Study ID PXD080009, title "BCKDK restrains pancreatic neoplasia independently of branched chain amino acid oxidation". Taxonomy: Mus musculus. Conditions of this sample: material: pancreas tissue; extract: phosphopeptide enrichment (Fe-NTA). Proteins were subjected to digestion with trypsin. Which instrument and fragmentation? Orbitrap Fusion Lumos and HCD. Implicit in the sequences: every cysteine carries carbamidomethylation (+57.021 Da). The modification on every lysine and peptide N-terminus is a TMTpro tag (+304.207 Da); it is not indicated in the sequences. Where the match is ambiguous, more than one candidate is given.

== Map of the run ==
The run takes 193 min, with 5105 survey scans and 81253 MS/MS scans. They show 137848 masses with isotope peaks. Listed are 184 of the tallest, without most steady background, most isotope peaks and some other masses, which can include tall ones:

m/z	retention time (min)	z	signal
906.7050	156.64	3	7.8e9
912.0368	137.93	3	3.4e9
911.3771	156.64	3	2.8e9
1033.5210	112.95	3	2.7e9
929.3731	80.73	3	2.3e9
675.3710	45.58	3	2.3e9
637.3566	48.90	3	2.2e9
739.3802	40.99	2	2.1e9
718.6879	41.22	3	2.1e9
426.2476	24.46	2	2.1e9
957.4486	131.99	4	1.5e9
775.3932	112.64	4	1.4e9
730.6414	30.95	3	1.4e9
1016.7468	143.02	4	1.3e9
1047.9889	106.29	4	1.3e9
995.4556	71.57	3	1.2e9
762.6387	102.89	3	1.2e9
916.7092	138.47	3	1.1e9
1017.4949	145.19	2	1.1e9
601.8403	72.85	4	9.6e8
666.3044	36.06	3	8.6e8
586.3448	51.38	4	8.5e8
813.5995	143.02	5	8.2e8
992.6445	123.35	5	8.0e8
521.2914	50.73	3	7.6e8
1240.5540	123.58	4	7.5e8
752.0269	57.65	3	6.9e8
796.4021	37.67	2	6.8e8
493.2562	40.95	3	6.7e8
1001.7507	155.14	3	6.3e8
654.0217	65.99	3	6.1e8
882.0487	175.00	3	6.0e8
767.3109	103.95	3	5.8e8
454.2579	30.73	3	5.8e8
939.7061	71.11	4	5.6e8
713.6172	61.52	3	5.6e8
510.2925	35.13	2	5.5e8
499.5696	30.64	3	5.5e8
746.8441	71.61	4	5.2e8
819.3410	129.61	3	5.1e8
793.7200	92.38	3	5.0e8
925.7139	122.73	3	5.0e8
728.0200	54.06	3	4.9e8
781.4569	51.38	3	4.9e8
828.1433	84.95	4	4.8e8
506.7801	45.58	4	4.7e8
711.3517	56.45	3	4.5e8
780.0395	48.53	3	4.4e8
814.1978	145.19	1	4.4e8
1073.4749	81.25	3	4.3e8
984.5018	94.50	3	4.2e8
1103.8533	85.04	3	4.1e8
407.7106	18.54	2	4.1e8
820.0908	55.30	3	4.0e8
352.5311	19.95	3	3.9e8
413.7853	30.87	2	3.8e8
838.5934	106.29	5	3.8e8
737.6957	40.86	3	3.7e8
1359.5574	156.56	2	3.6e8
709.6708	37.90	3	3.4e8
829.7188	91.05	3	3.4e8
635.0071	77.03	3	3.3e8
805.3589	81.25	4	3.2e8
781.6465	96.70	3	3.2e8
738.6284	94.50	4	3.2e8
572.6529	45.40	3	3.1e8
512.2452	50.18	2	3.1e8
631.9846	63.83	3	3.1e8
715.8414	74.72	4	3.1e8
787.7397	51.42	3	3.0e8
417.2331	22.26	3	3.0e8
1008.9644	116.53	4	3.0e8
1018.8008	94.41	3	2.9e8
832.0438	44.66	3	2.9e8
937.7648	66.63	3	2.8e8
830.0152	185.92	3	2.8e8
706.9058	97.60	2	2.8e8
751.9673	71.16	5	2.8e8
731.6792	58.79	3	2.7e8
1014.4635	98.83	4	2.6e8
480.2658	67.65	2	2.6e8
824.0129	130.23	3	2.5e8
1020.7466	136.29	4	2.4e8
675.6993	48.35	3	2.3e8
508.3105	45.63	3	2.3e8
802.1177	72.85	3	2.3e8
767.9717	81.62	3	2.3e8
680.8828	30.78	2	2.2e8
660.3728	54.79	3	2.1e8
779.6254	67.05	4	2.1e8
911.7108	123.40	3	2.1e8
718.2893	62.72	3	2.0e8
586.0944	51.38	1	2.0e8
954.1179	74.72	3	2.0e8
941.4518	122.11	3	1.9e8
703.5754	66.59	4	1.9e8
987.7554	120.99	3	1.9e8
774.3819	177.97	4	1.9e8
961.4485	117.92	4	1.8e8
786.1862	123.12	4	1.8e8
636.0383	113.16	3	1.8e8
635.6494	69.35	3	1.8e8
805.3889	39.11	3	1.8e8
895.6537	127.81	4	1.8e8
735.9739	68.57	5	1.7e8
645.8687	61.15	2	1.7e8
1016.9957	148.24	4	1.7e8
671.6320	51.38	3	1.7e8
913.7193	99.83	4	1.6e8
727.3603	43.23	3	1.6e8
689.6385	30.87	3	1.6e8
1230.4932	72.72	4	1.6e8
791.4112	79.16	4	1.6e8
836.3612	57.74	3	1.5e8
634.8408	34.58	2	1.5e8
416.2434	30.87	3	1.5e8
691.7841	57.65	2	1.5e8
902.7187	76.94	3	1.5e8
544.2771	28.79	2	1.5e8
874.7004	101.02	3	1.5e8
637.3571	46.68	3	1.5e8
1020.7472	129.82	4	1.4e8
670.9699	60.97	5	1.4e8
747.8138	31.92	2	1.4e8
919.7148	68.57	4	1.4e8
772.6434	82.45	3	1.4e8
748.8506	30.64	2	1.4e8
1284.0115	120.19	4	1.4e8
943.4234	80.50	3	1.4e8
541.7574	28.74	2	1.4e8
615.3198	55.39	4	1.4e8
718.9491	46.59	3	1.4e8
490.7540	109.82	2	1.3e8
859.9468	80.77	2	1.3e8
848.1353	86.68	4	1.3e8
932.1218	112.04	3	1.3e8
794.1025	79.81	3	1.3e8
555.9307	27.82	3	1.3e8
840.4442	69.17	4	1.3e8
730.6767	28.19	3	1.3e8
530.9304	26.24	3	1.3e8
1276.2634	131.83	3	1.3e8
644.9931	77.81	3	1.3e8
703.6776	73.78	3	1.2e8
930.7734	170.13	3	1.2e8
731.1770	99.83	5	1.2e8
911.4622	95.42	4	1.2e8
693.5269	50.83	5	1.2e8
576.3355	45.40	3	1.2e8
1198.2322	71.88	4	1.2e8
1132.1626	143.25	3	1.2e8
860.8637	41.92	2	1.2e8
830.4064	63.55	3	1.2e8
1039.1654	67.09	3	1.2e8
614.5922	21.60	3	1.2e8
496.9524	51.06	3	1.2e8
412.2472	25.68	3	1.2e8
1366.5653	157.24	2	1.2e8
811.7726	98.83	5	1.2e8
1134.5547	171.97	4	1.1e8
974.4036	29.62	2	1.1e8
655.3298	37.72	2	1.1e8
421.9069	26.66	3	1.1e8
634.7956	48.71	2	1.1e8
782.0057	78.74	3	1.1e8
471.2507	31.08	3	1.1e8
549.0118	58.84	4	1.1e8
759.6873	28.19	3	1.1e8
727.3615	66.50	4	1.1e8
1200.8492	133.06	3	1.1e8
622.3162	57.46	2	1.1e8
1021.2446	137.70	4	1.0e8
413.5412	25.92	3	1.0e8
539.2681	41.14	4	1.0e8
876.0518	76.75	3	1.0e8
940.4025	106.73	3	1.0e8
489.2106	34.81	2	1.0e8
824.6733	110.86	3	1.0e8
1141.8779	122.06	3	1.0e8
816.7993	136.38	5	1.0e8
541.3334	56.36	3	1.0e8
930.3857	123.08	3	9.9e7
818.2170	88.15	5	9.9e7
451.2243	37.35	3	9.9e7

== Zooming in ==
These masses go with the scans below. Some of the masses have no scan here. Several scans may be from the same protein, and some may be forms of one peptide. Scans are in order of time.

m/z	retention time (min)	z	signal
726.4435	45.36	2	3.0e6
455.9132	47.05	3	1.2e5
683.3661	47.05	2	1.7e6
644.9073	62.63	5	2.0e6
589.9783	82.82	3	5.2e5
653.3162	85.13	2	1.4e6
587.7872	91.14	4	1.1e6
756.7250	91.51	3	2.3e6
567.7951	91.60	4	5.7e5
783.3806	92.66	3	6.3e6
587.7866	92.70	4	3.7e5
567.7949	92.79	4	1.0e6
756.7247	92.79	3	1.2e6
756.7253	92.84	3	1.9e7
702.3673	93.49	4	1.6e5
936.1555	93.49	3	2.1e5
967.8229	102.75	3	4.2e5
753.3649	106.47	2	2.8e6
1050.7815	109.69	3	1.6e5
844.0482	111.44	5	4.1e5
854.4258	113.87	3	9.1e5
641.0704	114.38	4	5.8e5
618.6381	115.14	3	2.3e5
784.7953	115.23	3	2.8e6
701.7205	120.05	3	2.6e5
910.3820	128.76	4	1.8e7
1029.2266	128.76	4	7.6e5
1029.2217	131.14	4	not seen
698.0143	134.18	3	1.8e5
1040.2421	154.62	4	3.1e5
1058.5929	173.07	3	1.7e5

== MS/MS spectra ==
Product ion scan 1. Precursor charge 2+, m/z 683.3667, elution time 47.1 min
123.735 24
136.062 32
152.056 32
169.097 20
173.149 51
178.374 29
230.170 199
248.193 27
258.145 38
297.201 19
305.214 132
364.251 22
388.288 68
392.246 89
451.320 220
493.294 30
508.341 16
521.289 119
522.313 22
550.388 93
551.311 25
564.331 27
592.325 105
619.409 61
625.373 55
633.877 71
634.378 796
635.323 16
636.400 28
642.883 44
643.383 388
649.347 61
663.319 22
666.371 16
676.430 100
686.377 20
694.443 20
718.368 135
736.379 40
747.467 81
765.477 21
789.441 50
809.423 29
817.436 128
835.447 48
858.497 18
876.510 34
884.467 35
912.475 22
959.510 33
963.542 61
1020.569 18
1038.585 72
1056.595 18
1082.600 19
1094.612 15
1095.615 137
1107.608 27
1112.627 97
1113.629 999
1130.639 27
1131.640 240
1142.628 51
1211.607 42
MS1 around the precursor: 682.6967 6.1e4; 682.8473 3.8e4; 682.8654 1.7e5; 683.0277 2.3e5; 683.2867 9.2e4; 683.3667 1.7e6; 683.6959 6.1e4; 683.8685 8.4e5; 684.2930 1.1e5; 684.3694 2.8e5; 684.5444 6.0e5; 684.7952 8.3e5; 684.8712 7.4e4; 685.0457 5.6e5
Putative peptide: SEAGS[Phospho]VK (0.99)
Source protein: CAP-Gly domain-containing linker protein 1 (Clip1, Q922J3)
Peak assignments:
- prec-H3PO4²⁺, 634.378
- y1, 451.320
- b5-H3PO4, 718.368
- intact tag, 305.214
- b6-H3PO4, 817.436
- b2, 521.289
- b3, 592.325
- y4-H3PO4, 676.430
- y2, 550.388
- b1, 392.246
- y5-H3PO4, 747.467
- b4, 649.347
- y3-H3PO4, 619.409
- y6-H3PO4, 876.510
- a2, 493.294
- a3, 564.331
- a1, 364.251

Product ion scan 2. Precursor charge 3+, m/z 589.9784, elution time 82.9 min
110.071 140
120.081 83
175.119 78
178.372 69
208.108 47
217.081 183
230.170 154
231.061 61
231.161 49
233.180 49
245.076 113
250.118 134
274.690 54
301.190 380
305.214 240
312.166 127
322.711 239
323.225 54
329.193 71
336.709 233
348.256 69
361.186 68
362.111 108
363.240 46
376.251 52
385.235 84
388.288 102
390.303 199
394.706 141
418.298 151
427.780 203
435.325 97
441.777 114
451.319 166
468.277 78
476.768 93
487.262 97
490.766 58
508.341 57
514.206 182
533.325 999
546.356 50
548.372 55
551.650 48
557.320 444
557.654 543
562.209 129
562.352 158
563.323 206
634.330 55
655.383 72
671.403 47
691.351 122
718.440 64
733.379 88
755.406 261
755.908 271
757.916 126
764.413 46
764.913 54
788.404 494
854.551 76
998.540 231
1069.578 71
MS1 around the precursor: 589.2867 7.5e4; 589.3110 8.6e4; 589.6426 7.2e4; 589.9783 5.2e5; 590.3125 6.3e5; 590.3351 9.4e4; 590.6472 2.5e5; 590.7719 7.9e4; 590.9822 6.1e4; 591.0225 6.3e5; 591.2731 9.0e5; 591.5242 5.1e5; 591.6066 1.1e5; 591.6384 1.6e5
Putative peptide: RAS[Phospho]APLPGFSAPGR (0.99)
Source protein: Heat shock protein beta-6 (Hspb6, Q5EBG6)
Peak assignments:
- prec-H3PO4³⁺ isotope, 557.654
- y8, 788.404
- prec-H3PO4³⁺, 557.320
- b3-H3PO4²⁺, 301.190
- intact tag, 305.214
- b4-H3PO4²⁺, 336.709
- y10, 998.540
- y8²⁺, 394.706
- y3-NH3, 312.166
- y7, 691.351
- b6-H3PO4²⁺, 441.777
- y5, 487.262
- b5-H3PO4²⁺, 385.235
- F immonium, 120.081
- y1, 175.119
- y11, 1069.578
- y3, 329.193
- b6²⁺, 490.766
- y6, 634.330
- b1²⁺, 231.161

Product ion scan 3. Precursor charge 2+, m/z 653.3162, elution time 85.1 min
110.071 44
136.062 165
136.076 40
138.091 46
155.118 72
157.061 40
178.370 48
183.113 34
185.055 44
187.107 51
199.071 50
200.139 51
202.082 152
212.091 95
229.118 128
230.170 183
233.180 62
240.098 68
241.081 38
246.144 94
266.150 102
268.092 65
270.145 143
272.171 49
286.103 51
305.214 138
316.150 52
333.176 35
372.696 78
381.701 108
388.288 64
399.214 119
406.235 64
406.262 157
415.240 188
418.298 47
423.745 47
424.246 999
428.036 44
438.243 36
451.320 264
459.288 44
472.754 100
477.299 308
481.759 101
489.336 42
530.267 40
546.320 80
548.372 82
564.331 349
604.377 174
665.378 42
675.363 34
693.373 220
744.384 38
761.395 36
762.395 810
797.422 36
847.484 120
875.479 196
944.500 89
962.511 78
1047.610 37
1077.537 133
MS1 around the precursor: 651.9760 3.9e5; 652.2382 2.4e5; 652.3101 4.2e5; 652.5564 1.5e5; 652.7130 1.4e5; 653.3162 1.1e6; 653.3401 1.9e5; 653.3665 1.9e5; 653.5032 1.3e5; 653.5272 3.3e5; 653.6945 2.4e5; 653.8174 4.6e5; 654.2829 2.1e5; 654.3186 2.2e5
Putative peptide: TASES[Phospho]ISNL (0.99)
Source protein: CAP-Gly domain-containing linker protein 1 (Clip1, Q922J3)
Peak assignments:
- b5-H3PO4, 762.395
- b3, 564.331
- b2, 477.299
- b4, 693.373
- b6-H3PO4, 875.479
- b1, 406.262
- intact tag, 305.214
- y2-NH3, 229.118
- y2, 246.144
- b3-H2O, 546.320
- b7-H3PO4, 962.511
- y3-NH3, 316.150
- b2-H2O, 459.288
- a4, 665.378
- y3, 333.176
- b4-H2O, 675.363

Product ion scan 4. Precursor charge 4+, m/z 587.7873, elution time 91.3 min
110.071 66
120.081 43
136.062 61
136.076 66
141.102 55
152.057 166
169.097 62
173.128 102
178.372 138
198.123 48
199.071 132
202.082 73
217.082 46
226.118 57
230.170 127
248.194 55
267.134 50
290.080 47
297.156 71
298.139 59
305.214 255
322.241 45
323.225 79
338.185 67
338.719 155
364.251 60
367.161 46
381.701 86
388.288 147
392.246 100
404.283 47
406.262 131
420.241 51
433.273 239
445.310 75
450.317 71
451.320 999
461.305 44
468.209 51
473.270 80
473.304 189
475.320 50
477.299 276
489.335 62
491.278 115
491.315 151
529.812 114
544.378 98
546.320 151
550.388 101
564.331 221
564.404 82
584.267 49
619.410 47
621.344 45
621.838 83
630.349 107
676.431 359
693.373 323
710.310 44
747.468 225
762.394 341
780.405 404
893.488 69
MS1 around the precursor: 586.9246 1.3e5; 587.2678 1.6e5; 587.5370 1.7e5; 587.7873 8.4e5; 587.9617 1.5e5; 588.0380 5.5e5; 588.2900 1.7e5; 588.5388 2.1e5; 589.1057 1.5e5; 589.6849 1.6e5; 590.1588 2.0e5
Compared with scan 3, this peptide measures about 1042.50 Da heavier. Recurring here: that scan's b1, b2, b3 and b4.
Putative peptide: TASESISNLS[Phospho]EAGS[Phospho]VK (0.55); TASESIS[Phospho]NLSEAGS[Phospho]VK (0.40)
These differ only in where the modification sits.
Source protein: CAP-Gly domain-containing linker protein 1 (Clip1, Q922J3)
Peak assignments (top candidate):
- y1, 451.320
- b5, 780.405
- y4-H3PO4, 676.431
- b5-H2O, 762.394
- b4, 693.373
- b2, 477.299
- intact tag, 305.214
- y5-H3PO4, 747.468
- b3, 564.331
- y4-H3PO4²⁺, 338.719
- b3-H2O, 546.320
- int(SE-H2O), 199.071
- b1, 406.262
- y2, 550.388
- int(SN), 202.082
- b6, 893.488
- y3-H3PO4, 619.410
- int(SE), 217.082

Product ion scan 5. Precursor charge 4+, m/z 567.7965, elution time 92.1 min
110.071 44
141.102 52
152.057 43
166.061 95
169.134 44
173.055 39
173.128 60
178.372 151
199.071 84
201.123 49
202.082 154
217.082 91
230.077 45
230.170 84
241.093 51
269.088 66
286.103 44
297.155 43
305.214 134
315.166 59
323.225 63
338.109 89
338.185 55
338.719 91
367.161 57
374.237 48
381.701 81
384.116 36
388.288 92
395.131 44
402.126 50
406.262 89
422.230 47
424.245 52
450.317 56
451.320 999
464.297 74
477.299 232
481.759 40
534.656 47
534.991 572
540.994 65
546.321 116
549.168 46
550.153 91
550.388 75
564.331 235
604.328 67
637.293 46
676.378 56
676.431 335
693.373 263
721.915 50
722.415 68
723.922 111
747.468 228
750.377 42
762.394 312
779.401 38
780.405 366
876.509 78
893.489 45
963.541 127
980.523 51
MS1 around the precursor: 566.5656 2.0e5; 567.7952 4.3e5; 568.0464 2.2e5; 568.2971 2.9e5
Compared with scan 3, this peptide measures about 962.54 Da heavier. The peaks in common include scan 3's b1, b2, b3 and b4.
Putative peptide: TASESISNLSEAGS[Phospho]VK (0.99)
Source protein: CAP-Gly domain-containing linker protein 1 (Clip1, Q922J3)
Peak assignments:
- y1, 451.320
- b5, 780.405
- y4-H3PO4, 676.431
- b5-H2O, 762.394
- b4, 693.373
- b3, 564.331
- b2, 477.299
- y5-H3PO4, 747.468
- int(SN), 202.082
- intact tag, 305.214
- y7-H3PO4, 963.541
- b3-H2O, 546.321
- int(SE), 217.082
- y4-H3PO4²⁺, 338.719
- b1, 406.262
- int(SE-H2O), 199.071
- y6-H3PO4, 876.509
- y2, 550.388
- int(SI-CO), 173.128
- int(ISN), 315.166
- b7, 980.523
- int(SI), 201.123
- y5-H3PO4²⁺, 374.237
- b6, 893.489
- int(AGS[Phospho]V), 395.131
- int(ISN-H2O), 297.155
- y12-H2O²⁺, 779.401

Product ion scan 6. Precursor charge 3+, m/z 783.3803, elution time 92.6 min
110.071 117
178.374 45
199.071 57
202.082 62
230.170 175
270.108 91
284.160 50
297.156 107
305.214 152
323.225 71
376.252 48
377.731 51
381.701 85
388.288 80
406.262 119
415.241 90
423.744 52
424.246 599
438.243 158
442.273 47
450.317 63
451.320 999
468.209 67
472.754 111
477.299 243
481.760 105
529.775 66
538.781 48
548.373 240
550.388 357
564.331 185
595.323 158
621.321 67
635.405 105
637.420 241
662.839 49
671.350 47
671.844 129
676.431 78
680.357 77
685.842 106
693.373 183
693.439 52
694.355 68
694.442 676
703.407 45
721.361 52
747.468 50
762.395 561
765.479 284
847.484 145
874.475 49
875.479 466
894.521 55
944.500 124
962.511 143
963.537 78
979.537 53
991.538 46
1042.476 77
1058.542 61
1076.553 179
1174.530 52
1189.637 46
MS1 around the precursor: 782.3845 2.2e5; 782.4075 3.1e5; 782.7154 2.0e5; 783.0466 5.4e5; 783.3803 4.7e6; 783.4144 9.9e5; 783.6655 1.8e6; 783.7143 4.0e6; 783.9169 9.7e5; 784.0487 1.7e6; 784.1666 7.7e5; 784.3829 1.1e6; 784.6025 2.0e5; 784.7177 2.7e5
Compared with scan 5, this peptide measures about 79.96 Da heavier. Recurring here: that scan's b1, b2, b3, b4, y1 and y2.
Putative peptide: TASES[Phospho]ISNLS[Phospho]EAGSVK (0.99)
Source protein: CAP-Gly domain-containing linker protein 1 (Clip1, Q922J3)
Peak assignments:
- y1, 451.320
- y4, 694.442
- b5-H3PO4, 762.395
- b6-H3PO4, 875.479
- y2, 550.388
- y5, 765.479
- b2, 477.299
- y3, 637.420
- b3, 564.331
- b4, 693.373
- b8-H3PO4, 1076.553
- intact tag, 305.214
- b7-H3PO4, 962.511
- b1, 406.262
- y4-H2O, 676.431
- y7-H3PO4, 963.537
- b7-H2O, 1042.476
- int(SN), 202.082
- y6, 894.521
- b8, 1174.530
- y5-H2O, 747.468
- b9-H3PO4, 1189.637

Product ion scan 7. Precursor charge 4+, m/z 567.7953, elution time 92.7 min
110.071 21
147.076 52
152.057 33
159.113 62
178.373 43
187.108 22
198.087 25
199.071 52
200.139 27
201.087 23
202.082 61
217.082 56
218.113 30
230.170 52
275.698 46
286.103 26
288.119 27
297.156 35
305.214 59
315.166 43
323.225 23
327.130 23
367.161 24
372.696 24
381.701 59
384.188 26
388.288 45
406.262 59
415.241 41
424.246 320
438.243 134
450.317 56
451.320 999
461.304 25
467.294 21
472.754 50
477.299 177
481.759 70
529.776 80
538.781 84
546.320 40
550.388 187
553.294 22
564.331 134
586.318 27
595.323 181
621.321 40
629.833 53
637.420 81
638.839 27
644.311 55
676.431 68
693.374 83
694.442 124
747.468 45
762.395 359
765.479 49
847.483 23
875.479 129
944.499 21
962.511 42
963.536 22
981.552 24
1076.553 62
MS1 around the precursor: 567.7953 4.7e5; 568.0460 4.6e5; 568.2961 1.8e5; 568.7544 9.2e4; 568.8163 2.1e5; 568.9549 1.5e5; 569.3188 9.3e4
Same precursor as scan 5. A modification may sit on another residue here, which would move the fragments between the two sites. Recurring here: scan 5's b1, b2, b3, b4, y1 and y2.
Putative peptide: TASES[Phospho]ISNLSEAGSVK (0.99)
Source protein: CAP-Gly domain-containing linker protein 1 (Clip1, Q922J3)
Peak assignments:
- y1, 451.320
- b5-H3PO4, 762.395
- y2, 550.388
- b2, 477.299
- b3, 564.331
- b6-H3PO4, 875.479
- y4, 694.442
- b4, 693.374
- y3, 637.420
- y4-H2O, 676.431
- int(SV-CO), 159.113
- b8-H3PO4, 1076.553
- int(SN), 202.082
- intact tag, 305.214
- b1, 406.262
- int(SE), 217.082
- int(SE-H2O), 199.071
- y5, 765.479
- y2²⁺, 275.698
- y5-H2O, 747.468
- int(ISN), 315.166
- b7-H3PO4, 962.511
- b3-H2O, 546.320
- int(ISN-H2O), 297.156
- int(ASE), 288.119
- y7, 981.552
- int(EA), 201.087
- y7-H2O, 963.536
- int(SV), 187.108

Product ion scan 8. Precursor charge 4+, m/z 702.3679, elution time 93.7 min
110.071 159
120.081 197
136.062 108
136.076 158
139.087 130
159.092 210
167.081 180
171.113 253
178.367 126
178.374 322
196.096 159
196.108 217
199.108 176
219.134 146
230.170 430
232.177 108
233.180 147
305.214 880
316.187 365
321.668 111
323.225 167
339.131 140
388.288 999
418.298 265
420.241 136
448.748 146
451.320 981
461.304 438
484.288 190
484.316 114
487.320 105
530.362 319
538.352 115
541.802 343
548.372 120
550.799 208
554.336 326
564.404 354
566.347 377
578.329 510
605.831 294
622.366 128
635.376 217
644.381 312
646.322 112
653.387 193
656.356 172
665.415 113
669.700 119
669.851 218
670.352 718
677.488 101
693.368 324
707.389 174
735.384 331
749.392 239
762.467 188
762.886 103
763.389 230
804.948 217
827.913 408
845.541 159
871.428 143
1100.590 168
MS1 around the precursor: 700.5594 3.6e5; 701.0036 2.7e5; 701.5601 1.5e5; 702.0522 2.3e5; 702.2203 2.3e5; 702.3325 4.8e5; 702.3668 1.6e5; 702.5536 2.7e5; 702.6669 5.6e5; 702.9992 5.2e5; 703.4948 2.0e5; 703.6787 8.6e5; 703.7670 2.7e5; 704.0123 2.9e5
Putative peptide: LCPADDSIKPGDS[Phospho]PVDK (0.90)
Source protein: UPF3 regulator of nonsense transcripts homolog B (yeast) (Upf3b, Q3ULL6)
Peak assignments:
- y1, 451.320
- intact tag, 305.214
- b2, 578.329
- y2, 566.347
- b1, 418.298
- b9²⁺, 804.948
- y8-H3PO4²⁺, 550.799
- y4, 762.467
- y8-H3PO4, 1100.590
- y3, 665.415

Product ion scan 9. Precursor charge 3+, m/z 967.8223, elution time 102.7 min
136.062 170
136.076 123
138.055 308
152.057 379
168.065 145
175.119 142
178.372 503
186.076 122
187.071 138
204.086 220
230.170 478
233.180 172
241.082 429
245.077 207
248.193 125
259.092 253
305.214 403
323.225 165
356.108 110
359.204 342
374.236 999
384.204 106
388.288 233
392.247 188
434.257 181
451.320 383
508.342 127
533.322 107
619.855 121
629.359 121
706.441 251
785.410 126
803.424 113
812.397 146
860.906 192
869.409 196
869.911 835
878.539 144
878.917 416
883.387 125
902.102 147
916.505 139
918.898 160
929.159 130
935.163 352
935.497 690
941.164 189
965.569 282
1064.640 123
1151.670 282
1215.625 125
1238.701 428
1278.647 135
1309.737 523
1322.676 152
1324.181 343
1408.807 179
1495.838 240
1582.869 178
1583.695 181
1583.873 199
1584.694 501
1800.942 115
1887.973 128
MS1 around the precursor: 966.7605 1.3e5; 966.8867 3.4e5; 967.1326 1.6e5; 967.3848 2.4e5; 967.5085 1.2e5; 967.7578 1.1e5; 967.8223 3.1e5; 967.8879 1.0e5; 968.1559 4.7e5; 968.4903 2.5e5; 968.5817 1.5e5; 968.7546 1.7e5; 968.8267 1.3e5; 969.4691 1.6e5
Putative peptide: SPS[Phospho]ASSLSSMSSVASSVSSKPSR (0.55); S[Phospho]PSASSLSSMSSVASSVSSKPSR (0.30); SPSAS[Phospho]SLSSMSSVASSVSSKPSR (0.10)
These differ only in where the modification sits.
Source protein: CAP-Gly domain-containing linker protein 1 (Clip1, Q922J3)
Peak assignments (top candidate):
- prec-H3PO4³⁺ isotope, 935.497
- y10, 1309.737
- y9, 1238.701
- intact tag, 305.214
- prec-H3PO4³⁺, 935.163
- y3, 359.204
- y6, 965.569
- y8, 1151.670
- int(VSSK), 706.441
- y12, 1495.838
- y13 isotope, 1583.873
- b1, 392.247
- y11, 1408.807
- y13, 1582.869
- y5, 878.539
- y1, 175.119
- b7-H3PO4, 916.505
- y16, 1887.973
- b6-H2O, 883.387
- y7, 1064.640
- b4-H3PO4, 629.359
- y9²⁺, 619.855
- y15, 1800.942
- b6-H3PO4, 803.424

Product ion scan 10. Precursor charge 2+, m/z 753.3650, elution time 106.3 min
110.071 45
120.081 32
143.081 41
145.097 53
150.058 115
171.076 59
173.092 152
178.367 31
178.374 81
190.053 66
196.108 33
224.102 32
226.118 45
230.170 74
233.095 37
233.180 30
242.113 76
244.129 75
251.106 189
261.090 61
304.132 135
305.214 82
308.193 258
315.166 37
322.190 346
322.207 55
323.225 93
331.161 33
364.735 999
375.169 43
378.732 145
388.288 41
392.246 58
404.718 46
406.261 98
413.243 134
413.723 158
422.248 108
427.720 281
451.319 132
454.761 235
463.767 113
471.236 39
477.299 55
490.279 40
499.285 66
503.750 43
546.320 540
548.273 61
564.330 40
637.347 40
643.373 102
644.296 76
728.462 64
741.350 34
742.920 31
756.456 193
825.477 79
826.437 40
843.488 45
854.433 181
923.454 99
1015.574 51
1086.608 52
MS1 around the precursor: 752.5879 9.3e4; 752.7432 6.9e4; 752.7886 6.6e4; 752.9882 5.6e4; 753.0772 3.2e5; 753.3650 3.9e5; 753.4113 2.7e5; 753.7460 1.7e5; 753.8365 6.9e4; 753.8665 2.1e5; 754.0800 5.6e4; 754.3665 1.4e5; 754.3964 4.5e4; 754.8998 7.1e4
Putative peptide: TAS[Phospho]PLSTAAATM (0.99)
Source protein: CAP-Gly domain-containing linker protein 1 (Clip1, Q922J3)
Peak assignments:
- b3-H3PO4, 546.320
- b5-H3PO4, 756.456
- y2, 251.106
- b5, 854.433
- y3-H2O, 304.132
- y1, 150.058
- b4-H3PO4, 643.373
- b6-H2O, 923.454
- b1, 406.261
- intact tag, 305.214
- b3, 644.296
- int(TAA), 244.129
- b2, 477.299
- b9-H3PO4, 1086.608
- b8-H3PO4, 1015.574
- int(TAA-H2O), 226.118
- b6-H3PO4, 843.488
- y4-H2O, 375.169
- a5, 826.437
- int(TAAA), 315.166
- y2-H2O, 233.095
- b4, 741.350
- int(STAA), 331.161

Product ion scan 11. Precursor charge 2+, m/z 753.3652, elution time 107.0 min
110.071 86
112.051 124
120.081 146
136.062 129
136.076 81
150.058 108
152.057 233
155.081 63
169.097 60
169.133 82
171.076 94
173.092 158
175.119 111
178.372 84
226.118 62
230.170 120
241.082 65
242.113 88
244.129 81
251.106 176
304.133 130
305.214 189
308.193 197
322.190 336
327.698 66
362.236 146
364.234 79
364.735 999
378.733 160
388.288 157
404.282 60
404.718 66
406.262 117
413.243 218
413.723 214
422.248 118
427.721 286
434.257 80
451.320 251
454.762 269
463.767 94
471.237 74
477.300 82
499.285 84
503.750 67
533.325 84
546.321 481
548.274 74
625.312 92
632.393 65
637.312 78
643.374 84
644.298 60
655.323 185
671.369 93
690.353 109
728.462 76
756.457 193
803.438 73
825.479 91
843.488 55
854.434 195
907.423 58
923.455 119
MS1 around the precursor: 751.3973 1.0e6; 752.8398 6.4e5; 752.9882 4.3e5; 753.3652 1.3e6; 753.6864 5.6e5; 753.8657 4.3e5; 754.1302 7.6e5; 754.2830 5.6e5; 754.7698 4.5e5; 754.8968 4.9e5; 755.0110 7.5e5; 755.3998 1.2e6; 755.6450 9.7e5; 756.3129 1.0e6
The same precursor as scan 10. Shared peaks include scan 10's b1, b2, b3, b5, y1 and y2.
Putative peptide: TAS[Phospho]PLSTAAATM (0.99)
Source protein: CAP-Gly domain-containing linker protein 1 (Clip1, Q922J3)
Peak assignments:
- b3-H3PO4, 546.321
- b5, 854.434
- b5-H3PO4, 756.457
- intact tag, 305.214
- y2, 251.106
- y3-H2O, 304.133
- b6-H2O, 923.455
- b1, 406.262
- y1, 150.058
- b4-H3PO4, 643.374
- b2, 477.300
- int(TAA), 244.129
- int(TAA-H2O), 226.118
- b3, 644.298
- b6-H3PO4, 843.488

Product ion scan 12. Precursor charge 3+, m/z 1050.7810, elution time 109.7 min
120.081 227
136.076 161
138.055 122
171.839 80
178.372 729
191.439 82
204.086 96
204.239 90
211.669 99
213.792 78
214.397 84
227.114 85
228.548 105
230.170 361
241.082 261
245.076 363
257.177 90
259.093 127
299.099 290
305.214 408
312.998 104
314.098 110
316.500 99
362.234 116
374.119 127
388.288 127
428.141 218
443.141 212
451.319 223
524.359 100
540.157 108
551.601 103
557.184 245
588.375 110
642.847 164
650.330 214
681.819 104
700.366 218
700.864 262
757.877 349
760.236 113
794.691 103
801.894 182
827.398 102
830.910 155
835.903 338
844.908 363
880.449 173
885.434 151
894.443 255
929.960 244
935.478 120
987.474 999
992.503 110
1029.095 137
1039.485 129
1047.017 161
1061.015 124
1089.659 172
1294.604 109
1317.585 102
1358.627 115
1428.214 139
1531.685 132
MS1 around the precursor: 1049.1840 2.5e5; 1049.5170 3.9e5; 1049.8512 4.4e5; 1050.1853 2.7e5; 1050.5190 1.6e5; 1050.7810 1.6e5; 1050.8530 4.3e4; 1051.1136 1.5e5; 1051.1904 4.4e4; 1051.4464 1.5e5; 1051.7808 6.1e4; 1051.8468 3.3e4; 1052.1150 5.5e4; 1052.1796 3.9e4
Putative peptide: SEESKDDDSSVADFLNS[Phospho]DEEED (0.90)
Source protein: Zinc finger HIT domain-containing protein 3 (Znhit3, Q9CQK1)
Peak assignments:
- b13²⁺, 987.474
- intact tag, 305.214
- y2-H2O, 245.076
- b10²⁺, 844.908
- b8²⁺, 757.877
- b10-H2O²⁺, 835.903
- b7²⁺ isotope, 700.864
- b11²⁺, 894.443
- b12²⁺, 929.960
- F immonium, 120.081
- b7²⁺, 700.366
- b3, 650.330
- b6²⁺, 642.847
- b11-H2O²⁺, 885.434
- y3-H2O, 374.119
- b14²⁺, 1061.015

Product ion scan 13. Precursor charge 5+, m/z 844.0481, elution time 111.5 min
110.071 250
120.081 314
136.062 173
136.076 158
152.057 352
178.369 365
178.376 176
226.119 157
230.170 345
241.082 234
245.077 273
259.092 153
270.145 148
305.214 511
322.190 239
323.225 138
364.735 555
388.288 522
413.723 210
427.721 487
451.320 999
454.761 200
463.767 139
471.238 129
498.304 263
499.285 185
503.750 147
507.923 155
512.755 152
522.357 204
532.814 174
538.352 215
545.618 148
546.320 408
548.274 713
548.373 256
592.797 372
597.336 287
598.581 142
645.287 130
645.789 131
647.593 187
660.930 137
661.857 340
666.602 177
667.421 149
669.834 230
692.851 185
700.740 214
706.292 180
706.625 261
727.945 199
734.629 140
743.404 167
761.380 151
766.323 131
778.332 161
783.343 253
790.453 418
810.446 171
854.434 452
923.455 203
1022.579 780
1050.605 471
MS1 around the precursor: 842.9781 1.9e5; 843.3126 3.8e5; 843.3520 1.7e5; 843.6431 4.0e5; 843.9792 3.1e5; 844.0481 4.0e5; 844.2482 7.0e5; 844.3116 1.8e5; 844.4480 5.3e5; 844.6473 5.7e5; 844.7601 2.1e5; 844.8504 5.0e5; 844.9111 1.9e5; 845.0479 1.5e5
Putative peptide: TAS[Phospho]PLSTAAATMVSSSPATPSNIPHKPSQSTAK (0.85)
Source protein: CAP-Gly domain-containing linker protein 1 (Clip1, Q922J3)
Peak assignments:
- y1, 451.320
- y7, 1022.579
- intact tag, 305.214
- y14²⁺, 1050.605
- b5, 854.434
- y17³⁺, 790.453
- b3-H3PO4, 546.320
- H immonium, 110.071
- y14³⁺, 700.740
- y2, 522.357
- b6-H2O, 923.455
- y8²⁺, 727.945
- int(PHK), 667.421
- int(PAT), 270.145

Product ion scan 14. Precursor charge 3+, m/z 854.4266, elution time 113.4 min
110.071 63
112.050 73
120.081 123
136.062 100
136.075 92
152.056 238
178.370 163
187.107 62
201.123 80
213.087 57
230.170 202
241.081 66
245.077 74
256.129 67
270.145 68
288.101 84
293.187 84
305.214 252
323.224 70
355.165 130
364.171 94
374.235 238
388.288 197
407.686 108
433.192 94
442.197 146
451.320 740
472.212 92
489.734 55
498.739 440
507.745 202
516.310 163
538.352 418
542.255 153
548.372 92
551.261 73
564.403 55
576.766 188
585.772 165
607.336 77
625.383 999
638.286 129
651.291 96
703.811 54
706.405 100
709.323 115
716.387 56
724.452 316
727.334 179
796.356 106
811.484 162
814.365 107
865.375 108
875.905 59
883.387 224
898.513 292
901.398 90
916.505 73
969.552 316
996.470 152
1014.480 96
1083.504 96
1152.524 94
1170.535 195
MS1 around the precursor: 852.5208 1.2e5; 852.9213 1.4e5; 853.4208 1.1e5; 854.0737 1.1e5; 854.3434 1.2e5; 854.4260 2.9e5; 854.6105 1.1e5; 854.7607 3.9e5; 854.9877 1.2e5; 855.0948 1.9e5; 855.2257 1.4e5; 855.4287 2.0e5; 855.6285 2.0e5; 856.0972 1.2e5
Putative peptide: S[Phospho]PSASSLSSMSSVASSVSSK (0.99)
Source protein: CAP-Gly domain-containing linker protein 1 (Clip1, Q922J3)
Peak assignments:
- y3, 625.383
- y1, 451.320
- y2, 538.352
- y7, 969.552
- y4, 724.452
- y6, 898.513
- intact tag, 305.214
- b6-H2O, 883.387
- b9-H2O, 1170.535
- b4, 727.334
- y5, 811.484
- b7-H2O, 996.470
- b3-H2O, 638.286
- b4-H2O, 709.323
- b5, 814.365
- b5-H2O, 796.356
- b7, 1014.480
- b8-H2O, 1083.504
- b1, 472.212
- b6, 901.398
- int(SL), 201.123
- b7-H3PO4, 916.505
- int(PSA), 256.129
- int(SV), 187.107
- b5-H3PO4, 716.387

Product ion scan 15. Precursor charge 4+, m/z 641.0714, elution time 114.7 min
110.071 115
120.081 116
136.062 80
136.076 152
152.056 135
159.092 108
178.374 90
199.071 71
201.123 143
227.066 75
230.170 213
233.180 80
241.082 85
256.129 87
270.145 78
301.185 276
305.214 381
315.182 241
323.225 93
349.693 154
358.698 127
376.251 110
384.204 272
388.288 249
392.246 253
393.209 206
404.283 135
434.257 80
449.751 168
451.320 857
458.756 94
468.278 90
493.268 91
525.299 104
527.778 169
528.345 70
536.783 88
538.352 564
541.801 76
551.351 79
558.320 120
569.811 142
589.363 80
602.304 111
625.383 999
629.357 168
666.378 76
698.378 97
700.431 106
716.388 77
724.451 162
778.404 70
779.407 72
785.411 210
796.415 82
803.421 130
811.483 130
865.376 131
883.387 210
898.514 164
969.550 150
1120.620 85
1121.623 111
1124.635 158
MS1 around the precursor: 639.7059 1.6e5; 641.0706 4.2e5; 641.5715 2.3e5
Same neutral mass as scan 14, at another charge. A modification may sit on another residue here, which would move the fragments between the two sites. Shared peaks include scan 14's y1, y2, y3, y4, y5, y6 and y7.
Putative peptide: SPS[Phospho]ASSLSSMSSVASSVSSK (0.90)
Source protein: CAP-Gly domain-containing linker protein 1 (Clip1, Q922J3)
Peak assignments:
- y3, 625.383
- y1, 451.320
- y2, 538.352
- intact tag, 305.214
- b1, 392.246
- b6-H2O, 883.387
- b4-H3PO4, 629.357
- y6, 898.514
- y4, 724.451
- y7, 969.550
- y9-NH3²⁺, 569.811
- b6-H3PO4, 803.421
- y5, 811.483
- b3-H3PO4, 558.320
- b5-H3PO4, 716.388

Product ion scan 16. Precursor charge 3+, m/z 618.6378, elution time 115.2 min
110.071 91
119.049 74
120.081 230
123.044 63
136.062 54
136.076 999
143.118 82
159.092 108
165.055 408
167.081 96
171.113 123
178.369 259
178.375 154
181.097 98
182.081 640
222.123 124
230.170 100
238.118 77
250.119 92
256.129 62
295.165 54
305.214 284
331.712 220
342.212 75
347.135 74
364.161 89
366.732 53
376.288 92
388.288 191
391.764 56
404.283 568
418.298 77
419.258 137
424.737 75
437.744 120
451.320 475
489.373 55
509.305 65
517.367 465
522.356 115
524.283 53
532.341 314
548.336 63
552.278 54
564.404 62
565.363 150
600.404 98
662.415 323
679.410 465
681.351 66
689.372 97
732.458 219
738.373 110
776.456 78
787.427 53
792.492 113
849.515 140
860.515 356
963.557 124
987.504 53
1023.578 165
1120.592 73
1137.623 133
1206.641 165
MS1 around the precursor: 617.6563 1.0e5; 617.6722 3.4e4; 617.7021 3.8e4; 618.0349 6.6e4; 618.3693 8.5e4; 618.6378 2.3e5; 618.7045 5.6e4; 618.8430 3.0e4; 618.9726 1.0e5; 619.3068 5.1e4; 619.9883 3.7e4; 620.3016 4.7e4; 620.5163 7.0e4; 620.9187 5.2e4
Putative peptide: VITNQYNS[Phospho]PTGLY (0.90); VITNQYNSPT[Phospho]GLY (0.05)
These differ only in where the modification sits.
Source protein: PDZ and LIM domain protein 1 (Pdlim1, O70400)
Peak assignments (top candidate):
- Y immonium, 136.076
- y1, 182.081
- b1, 404.283
- b2, 517.367
- b5, 860.515
- intact tag, 305.214
- b4, 732.458
- b8-H3PO4, 1206.641
- b6, 1023.578
- b7, 1137.623
- b3-H2O, 600.404
- a1, 376.288
- int(PTG-H2O), 238.118
- b7-NH3, 1120.592
- int(PTG), 256.129
- a2, 489.373
- y2, 295.165

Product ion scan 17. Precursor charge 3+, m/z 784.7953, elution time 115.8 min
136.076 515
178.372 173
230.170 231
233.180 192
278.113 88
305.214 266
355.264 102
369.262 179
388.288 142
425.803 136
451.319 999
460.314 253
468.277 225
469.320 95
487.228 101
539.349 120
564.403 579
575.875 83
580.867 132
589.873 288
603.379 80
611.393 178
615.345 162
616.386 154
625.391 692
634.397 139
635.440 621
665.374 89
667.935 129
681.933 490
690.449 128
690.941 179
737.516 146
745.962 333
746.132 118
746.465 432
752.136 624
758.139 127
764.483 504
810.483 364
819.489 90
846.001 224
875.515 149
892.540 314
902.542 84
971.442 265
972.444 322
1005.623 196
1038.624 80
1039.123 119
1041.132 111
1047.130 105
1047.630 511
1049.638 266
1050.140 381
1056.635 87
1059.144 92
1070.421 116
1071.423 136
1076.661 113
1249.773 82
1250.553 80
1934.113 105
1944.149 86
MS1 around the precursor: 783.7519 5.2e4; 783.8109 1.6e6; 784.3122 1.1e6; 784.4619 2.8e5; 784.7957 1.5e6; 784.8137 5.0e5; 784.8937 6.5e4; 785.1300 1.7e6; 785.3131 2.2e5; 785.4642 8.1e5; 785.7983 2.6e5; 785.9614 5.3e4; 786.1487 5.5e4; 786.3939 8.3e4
Putative peptide: KIS[Phospho]GTTALQEALK (0.55); KISGT[Phospho]TALQEALK (0.45)
These differ only in where the modification sits.
Source protein: CAP-Gly domain-containing linker protein 1 (Clip1, Q922J3) (or a close relative)
Peak assignments (top candidate):
- y1, 451.319
- b7-H3PO4²⁺, 625.391
- prec-H3PO4³⁺, 752.136
- y3, 635.440
- y2, 564.403
- y4, 764.483
- b8-H3PO4²⁺, 681.933
- y4-H2O, 746.465
- b10-H3PO4²⁺, 810.483
- b9-H3PO4²⁺, 745.962
- y5, 892.540
- b6-H3PO4²⁺, 589.873
- intact tag, 305.214
- b3-H3PO4²⁺, 460.314
- b11-H3PO4²⁺, 846.001
- y6, 1005.623
- b1²⁺, 369.262
- y5-NH3, 875.515
- b1, 737.516
- b2²⁺, 425.803
- b5-H3PO4²⁺, 539.349
- y7, 1076.661
- b7-H2O²⁺, 665.374
- b12-H3PO4²⁺, 902.542
- b7-H3PO4, 1249.773

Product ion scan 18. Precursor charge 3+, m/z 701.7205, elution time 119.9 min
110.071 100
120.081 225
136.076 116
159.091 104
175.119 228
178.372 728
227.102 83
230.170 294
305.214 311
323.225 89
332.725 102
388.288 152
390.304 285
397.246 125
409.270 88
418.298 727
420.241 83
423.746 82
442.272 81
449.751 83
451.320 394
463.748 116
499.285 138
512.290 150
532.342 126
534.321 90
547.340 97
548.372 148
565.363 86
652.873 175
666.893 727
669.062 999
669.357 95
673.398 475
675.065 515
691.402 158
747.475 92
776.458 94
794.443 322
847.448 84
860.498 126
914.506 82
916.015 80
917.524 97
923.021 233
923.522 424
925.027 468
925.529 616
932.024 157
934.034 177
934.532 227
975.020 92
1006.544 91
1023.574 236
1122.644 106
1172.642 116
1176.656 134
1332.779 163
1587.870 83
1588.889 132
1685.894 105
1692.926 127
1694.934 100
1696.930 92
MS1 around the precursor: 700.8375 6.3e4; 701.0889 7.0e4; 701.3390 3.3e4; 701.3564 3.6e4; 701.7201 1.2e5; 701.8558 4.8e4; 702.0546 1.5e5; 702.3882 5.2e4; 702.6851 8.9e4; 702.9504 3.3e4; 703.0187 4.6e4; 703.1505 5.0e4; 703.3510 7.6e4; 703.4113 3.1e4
Putative peptide: IWS[Phospho]PLVTEEGKR (0.99)
Source protein: PDZ and LIM domain protein 1 (Pdlim1, O70400)
Peak assignments:
- prec-H3PO4³⁺, 669.062
- b1, 418.298
- y9²⁺, 666.893
- b3-H3PO4, 673.398
- y11-H3PO4²⁺, 794.443
- intact tag, 305.214
- a1, 390.304
- y6, 1023.574
- y1, 175.119
- y9, 1332.779
- y6²⁺, 512.290
- y4²⁺, 397.246
- y7, 1122.644
- W immonium, 159.091
- y3²⁺, 332.725
- y4-NH3, 776.458
- y6-NH3, 1006.544
- y11-H3PO4, 1587.870

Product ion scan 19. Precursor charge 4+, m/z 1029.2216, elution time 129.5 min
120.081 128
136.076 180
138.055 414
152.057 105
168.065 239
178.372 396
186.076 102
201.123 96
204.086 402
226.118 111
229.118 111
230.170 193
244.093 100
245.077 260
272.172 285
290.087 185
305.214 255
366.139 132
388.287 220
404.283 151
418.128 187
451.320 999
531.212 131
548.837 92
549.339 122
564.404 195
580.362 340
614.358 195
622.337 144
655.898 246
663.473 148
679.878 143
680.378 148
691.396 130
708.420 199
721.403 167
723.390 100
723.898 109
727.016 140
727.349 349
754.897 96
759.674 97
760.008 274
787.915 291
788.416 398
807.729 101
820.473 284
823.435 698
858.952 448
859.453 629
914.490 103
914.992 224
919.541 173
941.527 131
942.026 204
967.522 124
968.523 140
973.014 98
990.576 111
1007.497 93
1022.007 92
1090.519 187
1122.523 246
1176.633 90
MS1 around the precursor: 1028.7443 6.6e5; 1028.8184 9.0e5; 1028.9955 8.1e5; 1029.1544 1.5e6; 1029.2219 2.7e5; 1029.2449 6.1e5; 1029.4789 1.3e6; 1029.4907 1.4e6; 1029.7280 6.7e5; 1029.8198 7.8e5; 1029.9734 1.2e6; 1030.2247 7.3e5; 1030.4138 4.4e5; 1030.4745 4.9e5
Putative peptide: MKVEMMSEAALN[Deamidated]GNGEDLNS[Phospho]YDSDDQEK (0.65); MKVEMMSEAALNGN[Deamidated]GEDLNS[Phospho]YDSDDQEK (0.15); MKVEMMSEAALNGNGEDLNSYDS[Phospho]DDQEK picked at isotope +1 (0.05)
Source protein: CAP-Gly domain-containing linker protein 1 (Clip1, Q922J3)
Peak assignments (top candidate):
- y1, 451.320
- b10²⁺ isotope, 859.453
- b10²⁺, 858.952
- b8²⁺ isotope, 788.416
- y2, 580.362
- b8²⁺, 787.915
- intact tag, 305.214
- y7-H2O, 1122.523
- y3, 708.420
- b5²⁺, 614.358
- Y immonium, 136.076
- b6²⁺ isotope, 680.378
- b6²⁺, 679.878
- y3-NH3, 691.396
- b4²⁺ isotope, 549.339
- b7²⁺ isotope, 723.898
- b7²⁺, 723.390
- b12²⁺, 973.014
- y6-H2O, 1007.497
- b4²⁺, 548.837

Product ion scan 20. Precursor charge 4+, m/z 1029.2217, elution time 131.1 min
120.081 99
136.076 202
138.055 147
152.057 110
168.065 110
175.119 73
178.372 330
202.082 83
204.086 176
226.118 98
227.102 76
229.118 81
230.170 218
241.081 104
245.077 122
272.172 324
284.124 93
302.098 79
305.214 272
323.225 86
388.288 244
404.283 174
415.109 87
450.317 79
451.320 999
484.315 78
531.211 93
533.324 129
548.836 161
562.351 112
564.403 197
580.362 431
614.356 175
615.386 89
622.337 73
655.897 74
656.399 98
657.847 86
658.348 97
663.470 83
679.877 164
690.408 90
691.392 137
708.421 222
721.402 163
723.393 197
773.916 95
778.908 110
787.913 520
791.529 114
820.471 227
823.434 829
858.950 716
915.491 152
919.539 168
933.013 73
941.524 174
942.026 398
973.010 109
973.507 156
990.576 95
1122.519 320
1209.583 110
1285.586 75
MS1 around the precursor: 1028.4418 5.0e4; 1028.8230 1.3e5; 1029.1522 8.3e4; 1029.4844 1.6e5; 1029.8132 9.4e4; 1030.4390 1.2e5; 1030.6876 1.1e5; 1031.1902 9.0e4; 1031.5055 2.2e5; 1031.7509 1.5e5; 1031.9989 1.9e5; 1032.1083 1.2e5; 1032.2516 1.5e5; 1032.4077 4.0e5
Putative peptide: MKVEMMSEAALN[Deamidated]GNGEDLNSYDS[Phospho]DDQEK (0.70); MKVEMMSEAALNGN[Deamidated]GEDLNSYDS[Phospho]DDQEK (0.20)
Source protein: CAP-Gly domain-containing linker protein 1 (Clip1, Q922J3)
Peak assignments (top candidate):
- y1, 451.320
- b10²⁺, 858.950
- b8²⁺, 787.913
- y2, 580.362
- y7-H3PO4, 1122.519
- intact tag, 305.214
- y3, 708.421
- Y immonium, 136.076
- b7²⁺, 723.393
- b5²⁺, 614.356
- b6²⁺, 679.877
- b4²⁺, 548.836
- b12²⁺ isotope, 973.507
- b11²⁺, 915.491
- y3-NH3, 691.392
- int(ED), 245.077
- y2-H2O, 562.351
- b8-H2O²⁺, 778.908
- b12²⁺, 973.010
- y3-H2O, 690.408
- int(NS), 202.082
- int(VE), 229.118
- int(GED), 302.098
- b3²⁺, 484.315
- y8-H3PO4, 1285.586

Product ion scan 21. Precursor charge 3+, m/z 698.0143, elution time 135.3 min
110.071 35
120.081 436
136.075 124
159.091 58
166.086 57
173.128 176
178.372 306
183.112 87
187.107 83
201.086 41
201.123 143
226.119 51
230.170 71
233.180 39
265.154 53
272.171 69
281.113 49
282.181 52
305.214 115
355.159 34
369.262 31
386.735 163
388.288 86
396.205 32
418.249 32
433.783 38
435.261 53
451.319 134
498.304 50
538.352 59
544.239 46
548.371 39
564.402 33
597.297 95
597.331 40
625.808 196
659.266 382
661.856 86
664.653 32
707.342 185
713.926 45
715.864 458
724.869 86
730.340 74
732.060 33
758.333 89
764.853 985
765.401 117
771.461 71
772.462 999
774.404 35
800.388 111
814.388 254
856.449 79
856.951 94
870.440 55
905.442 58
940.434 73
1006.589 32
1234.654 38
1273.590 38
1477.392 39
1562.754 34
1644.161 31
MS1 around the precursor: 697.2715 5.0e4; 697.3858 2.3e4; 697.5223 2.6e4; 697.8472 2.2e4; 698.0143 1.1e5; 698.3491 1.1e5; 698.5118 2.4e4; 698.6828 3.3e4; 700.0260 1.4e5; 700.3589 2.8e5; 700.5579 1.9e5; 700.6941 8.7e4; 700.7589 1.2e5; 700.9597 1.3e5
Putative peptide: ERVT[Phospho]PPEGYDVVTVF (0.99)
Source protein: PDZ and LIM domain protein 1 (Pdlim1, O70400)
Peak assignments:
- b4-H3PO4, 772.462
- b10²⁺, 764.853
- b10-H3PO4²⁺, 715.864
- F immonium, 120.081
- int(PPEGYD), 659.266
- b11²⁺, 814.388
- b8²⁺, 625.808
- b9²⁺, 707.342
- int(VT-CO), 173.128
- b4-H3PO4²⁺, 386.735
- int(VT), 201.123
- Y immonium, 136.075
- b11-H3PO4²⁺, 765.401
- intact tag, 305.214
- b7²⁺, 597.297
- int(VT-H2O), 183.112
- b13-H2O²⁺, 905.442
- y1, 166.086
- b4, 870.440
- y2, 265.154
- b5-H3PO4²⁺, 435.261
- int(PPEGY), 544.239

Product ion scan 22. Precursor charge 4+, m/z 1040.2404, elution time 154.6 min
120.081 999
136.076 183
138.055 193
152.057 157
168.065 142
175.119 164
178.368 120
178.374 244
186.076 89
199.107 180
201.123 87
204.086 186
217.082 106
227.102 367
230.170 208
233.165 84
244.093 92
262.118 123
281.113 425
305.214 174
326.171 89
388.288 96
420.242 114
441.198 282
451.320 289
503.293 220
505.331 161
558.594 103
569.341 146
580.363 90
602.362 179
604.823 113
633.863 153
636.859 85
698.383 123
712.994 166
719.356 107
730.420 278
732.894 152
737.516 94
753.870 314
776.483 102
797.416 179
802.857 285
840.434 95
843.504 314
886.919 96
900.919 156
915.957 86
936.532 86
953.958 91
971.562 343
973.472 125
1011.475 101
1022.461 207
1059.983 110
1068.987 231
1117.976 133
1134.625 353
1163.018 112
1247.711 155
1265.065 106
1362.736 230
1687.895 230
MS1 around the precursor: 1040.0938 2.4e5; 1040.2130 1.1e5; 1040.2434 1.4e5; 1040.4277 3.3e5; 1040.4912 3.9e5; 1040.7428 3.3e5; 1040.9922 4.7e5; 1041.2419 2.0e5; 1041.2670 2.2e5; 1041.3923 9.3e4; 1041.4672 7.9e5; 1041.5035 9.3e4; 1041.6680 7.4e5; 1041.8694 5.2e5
Putative peptide: KGS[Phospho]DDDGGDS[Phospho]PVQDIDTPEVDLYQLQVNTLR (0.99)
Source protein: Histone deacetylase complex subunit SAP30 (Sap30, O88574)
Peak assignments:
- y9, 1134.625
- y8, 971.562
- y7, 843.504
- b10-H3PO4²⁺, 802.857
- int(PEVD), 441.198
- y6, 730.420
- y11, 1362.736
- y14, 1687.895
- y4, 503.293
- b14-H3PO4²⁺, 1022.461
- Y immonium, 136.076
- y5, 602.362
- intact tag, 305.214
- y1, 175.119
- b12-H3PO4²⁺, 900.919
- y10, 1247.711
- b6-H3PO4²⁺, 604.823
- b9-H3PO4²⁺, 719.356
- b1, 737.516
- int(PEV), 326.171

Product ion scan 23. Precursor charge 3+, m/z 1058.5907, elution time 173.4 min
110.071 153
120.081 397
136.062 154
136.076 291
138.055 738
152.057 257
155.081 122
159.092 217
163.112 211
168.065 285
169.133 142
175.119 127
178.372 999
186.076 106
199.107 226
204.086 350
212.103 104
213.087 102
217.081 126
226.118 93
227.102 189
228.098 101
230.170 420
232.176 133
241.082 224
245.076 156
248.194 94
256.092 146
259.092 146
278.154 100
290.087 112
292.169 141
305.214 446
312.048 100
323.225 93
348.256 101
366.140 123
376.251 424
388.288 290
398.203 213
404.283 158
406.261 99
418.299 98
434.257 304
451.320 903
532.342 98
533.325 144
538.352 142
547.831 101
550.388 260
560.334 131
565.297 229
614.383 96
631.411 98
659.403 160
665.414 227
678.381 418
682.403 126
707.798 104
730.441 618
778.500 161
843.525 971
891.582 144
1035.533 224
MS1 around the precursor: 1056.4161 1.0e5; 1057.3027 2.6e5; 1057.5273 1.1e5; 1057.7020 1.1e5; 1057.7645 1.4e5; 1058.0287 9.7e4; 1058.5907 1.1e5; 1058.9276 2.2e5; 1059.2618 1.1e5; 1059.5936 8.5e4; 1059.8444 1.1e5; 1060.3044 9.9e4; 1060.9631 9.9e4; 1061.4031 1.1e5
Putative peptide: APSVALPTAQVSTDSGYFSVLLDVK (0.90)
Source protein: Heat shock protein beta-6 (Hspb6, Q5EBG6)
Peak assignments:
- b6, 843.525
- y1, 451.320
- b5, 730.441
- intact tag, 305.214
- b1, 376.251
- F immonium, 120.081
- Y immonium, 136.076
- y2, 550.388
- y3, 665.414
- int(PTAQ), 398.203
- y4, 778.500
- b4, 659.403
- y5, 891.582
- b3, 560.334
- a1, 348.256
- a4, 631.411
- a3, 532.342

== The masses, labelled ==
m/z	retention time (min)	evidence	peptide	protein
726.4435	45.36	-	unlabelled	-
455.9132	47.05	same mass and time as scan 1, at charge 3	SEAGS[Phospho]VK	Clip1
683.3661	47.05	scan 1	SEAGS[Phospho]VK	Clip1
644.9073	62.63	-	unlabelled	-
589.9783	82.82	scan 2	RAS[Phospho]APLPGFSAPGR	Hspb6
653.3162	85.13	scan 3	TASES[Phospho]ISNL	Clip1
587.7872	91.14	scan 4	TASESISNLS[Phospho]EAGS[Phospho]VK (site uncertain)	Clip1
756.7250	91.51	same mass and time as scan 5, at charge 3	TASESISNLSEAGS[Phospho]VK	Clip1
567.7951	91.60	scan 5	TASESISNLSEAGS[Phospho]VK	Clip1
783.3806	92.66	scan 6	TASES[Phospho]ISNLS[Phospho]EAGSVK	Clip1
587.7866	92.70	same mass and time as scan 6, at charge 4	TASES[Phospho]ISNLS[Phospho]EAGSVK	Clip1
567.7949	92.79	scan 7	TASES[Phospho]ISNLSEAGSVK	Clip1
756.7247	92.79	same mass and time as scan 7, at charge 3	TASES[Phospho]ISNLSEAGSVK	Clip1
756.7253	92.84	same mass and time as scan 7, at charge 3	TASES[Phospho]ISNLSEAGSVK	Clip1
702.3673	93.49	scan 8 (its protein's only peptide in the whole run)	LCPADDSIKPGDS[Phospho]PVDK	Upf3b (rests on one peptide)
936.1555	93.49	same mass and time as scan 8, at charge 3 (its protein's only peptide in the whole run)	LCPADDSIKPGDS[Phospho]PVDK	Upf3b (rests on one peptide)
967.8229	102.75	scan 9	SPS[Phospho]ASSLSSMSSVASSVSSKPSR (site uncertain)	Clip1
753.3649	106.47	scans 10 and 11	TAS[Phospho]PLSTAAATM	Clip1
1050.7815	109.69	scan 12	SEESKDDDSSVADFLNS[Phospho]DEEED	Znhit3
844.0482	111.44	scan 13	TAS[Phospho]PLSTAAATMVSSSPATPSNIPHKPSQSTAK	Clip1
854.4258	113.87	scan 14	S[Phospho]PSASSLSSMSSVASSVSSK	Clip1
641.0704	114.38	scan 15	SPS[Phospho]ASSLSSMSSVASSVSSK	Clip1
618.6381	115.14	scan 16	VITNQYNS[Phospho]PTGLY (site uncertain)	Pdlim1
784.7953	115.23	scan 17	KIS[Phospho]GTTALQEALK (site uncertain)	Clip1 (or a close relative)
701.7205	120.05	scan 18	IWS[Phospho]PLVTEEGKR	Pdlim1
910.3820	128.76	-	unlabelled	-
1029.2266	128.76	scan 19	MKVEMMSEAALN[Deamidated]GNGEDLNS[Phospho]YDSDDQEK (modification uncertain)	Clip1
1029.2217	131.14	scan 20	MKVEMMSEAALN[Deamidated]GNGEDLNSYDS[Phospho]DDQEK (uncertain)	Clip1
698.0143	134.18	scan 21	ERVT[Phospho]PPEGYDVVTVF	Pdlim1
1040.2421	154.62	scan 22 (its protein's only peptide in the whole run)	KGS[Phospho]DDDGGDS[Phospho]PVQDIDTPEVDLYQLQVNTLR	Sap30 (rests on one peptide)
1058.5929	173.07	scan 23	APSVALPTAQVSTDSGYFSVLLDVK	Hspb6

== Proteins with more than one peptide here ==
- Scans 1, 3, 4, 5, 6, 7, 9, 10, 11, 13, 14, 15, 17, 19 and 20: 9 peptides of CAP-Gly domain-containing linker protein 1 (Clip1, Q922J3). These scans cover residues 144-176, 190-205, 309-331, 345-357 and 1295-1322 of its 1391 residues. 1 of the peptides could also come from a close relative.
- Scans 2 and 23: 2 peptides of Heat shock protein beta-6 (Hspb6, Q5EBG6). These scans cover residues 14-27 and 57-81 of its 162 residues.
- Scans 16, 18 and 21: 3 peptides of PDZ and LIM domain protein 1 (Pdlim1, O70400). These scans cover residues 88-99, 137-149 and 311-325 of its 327 residues.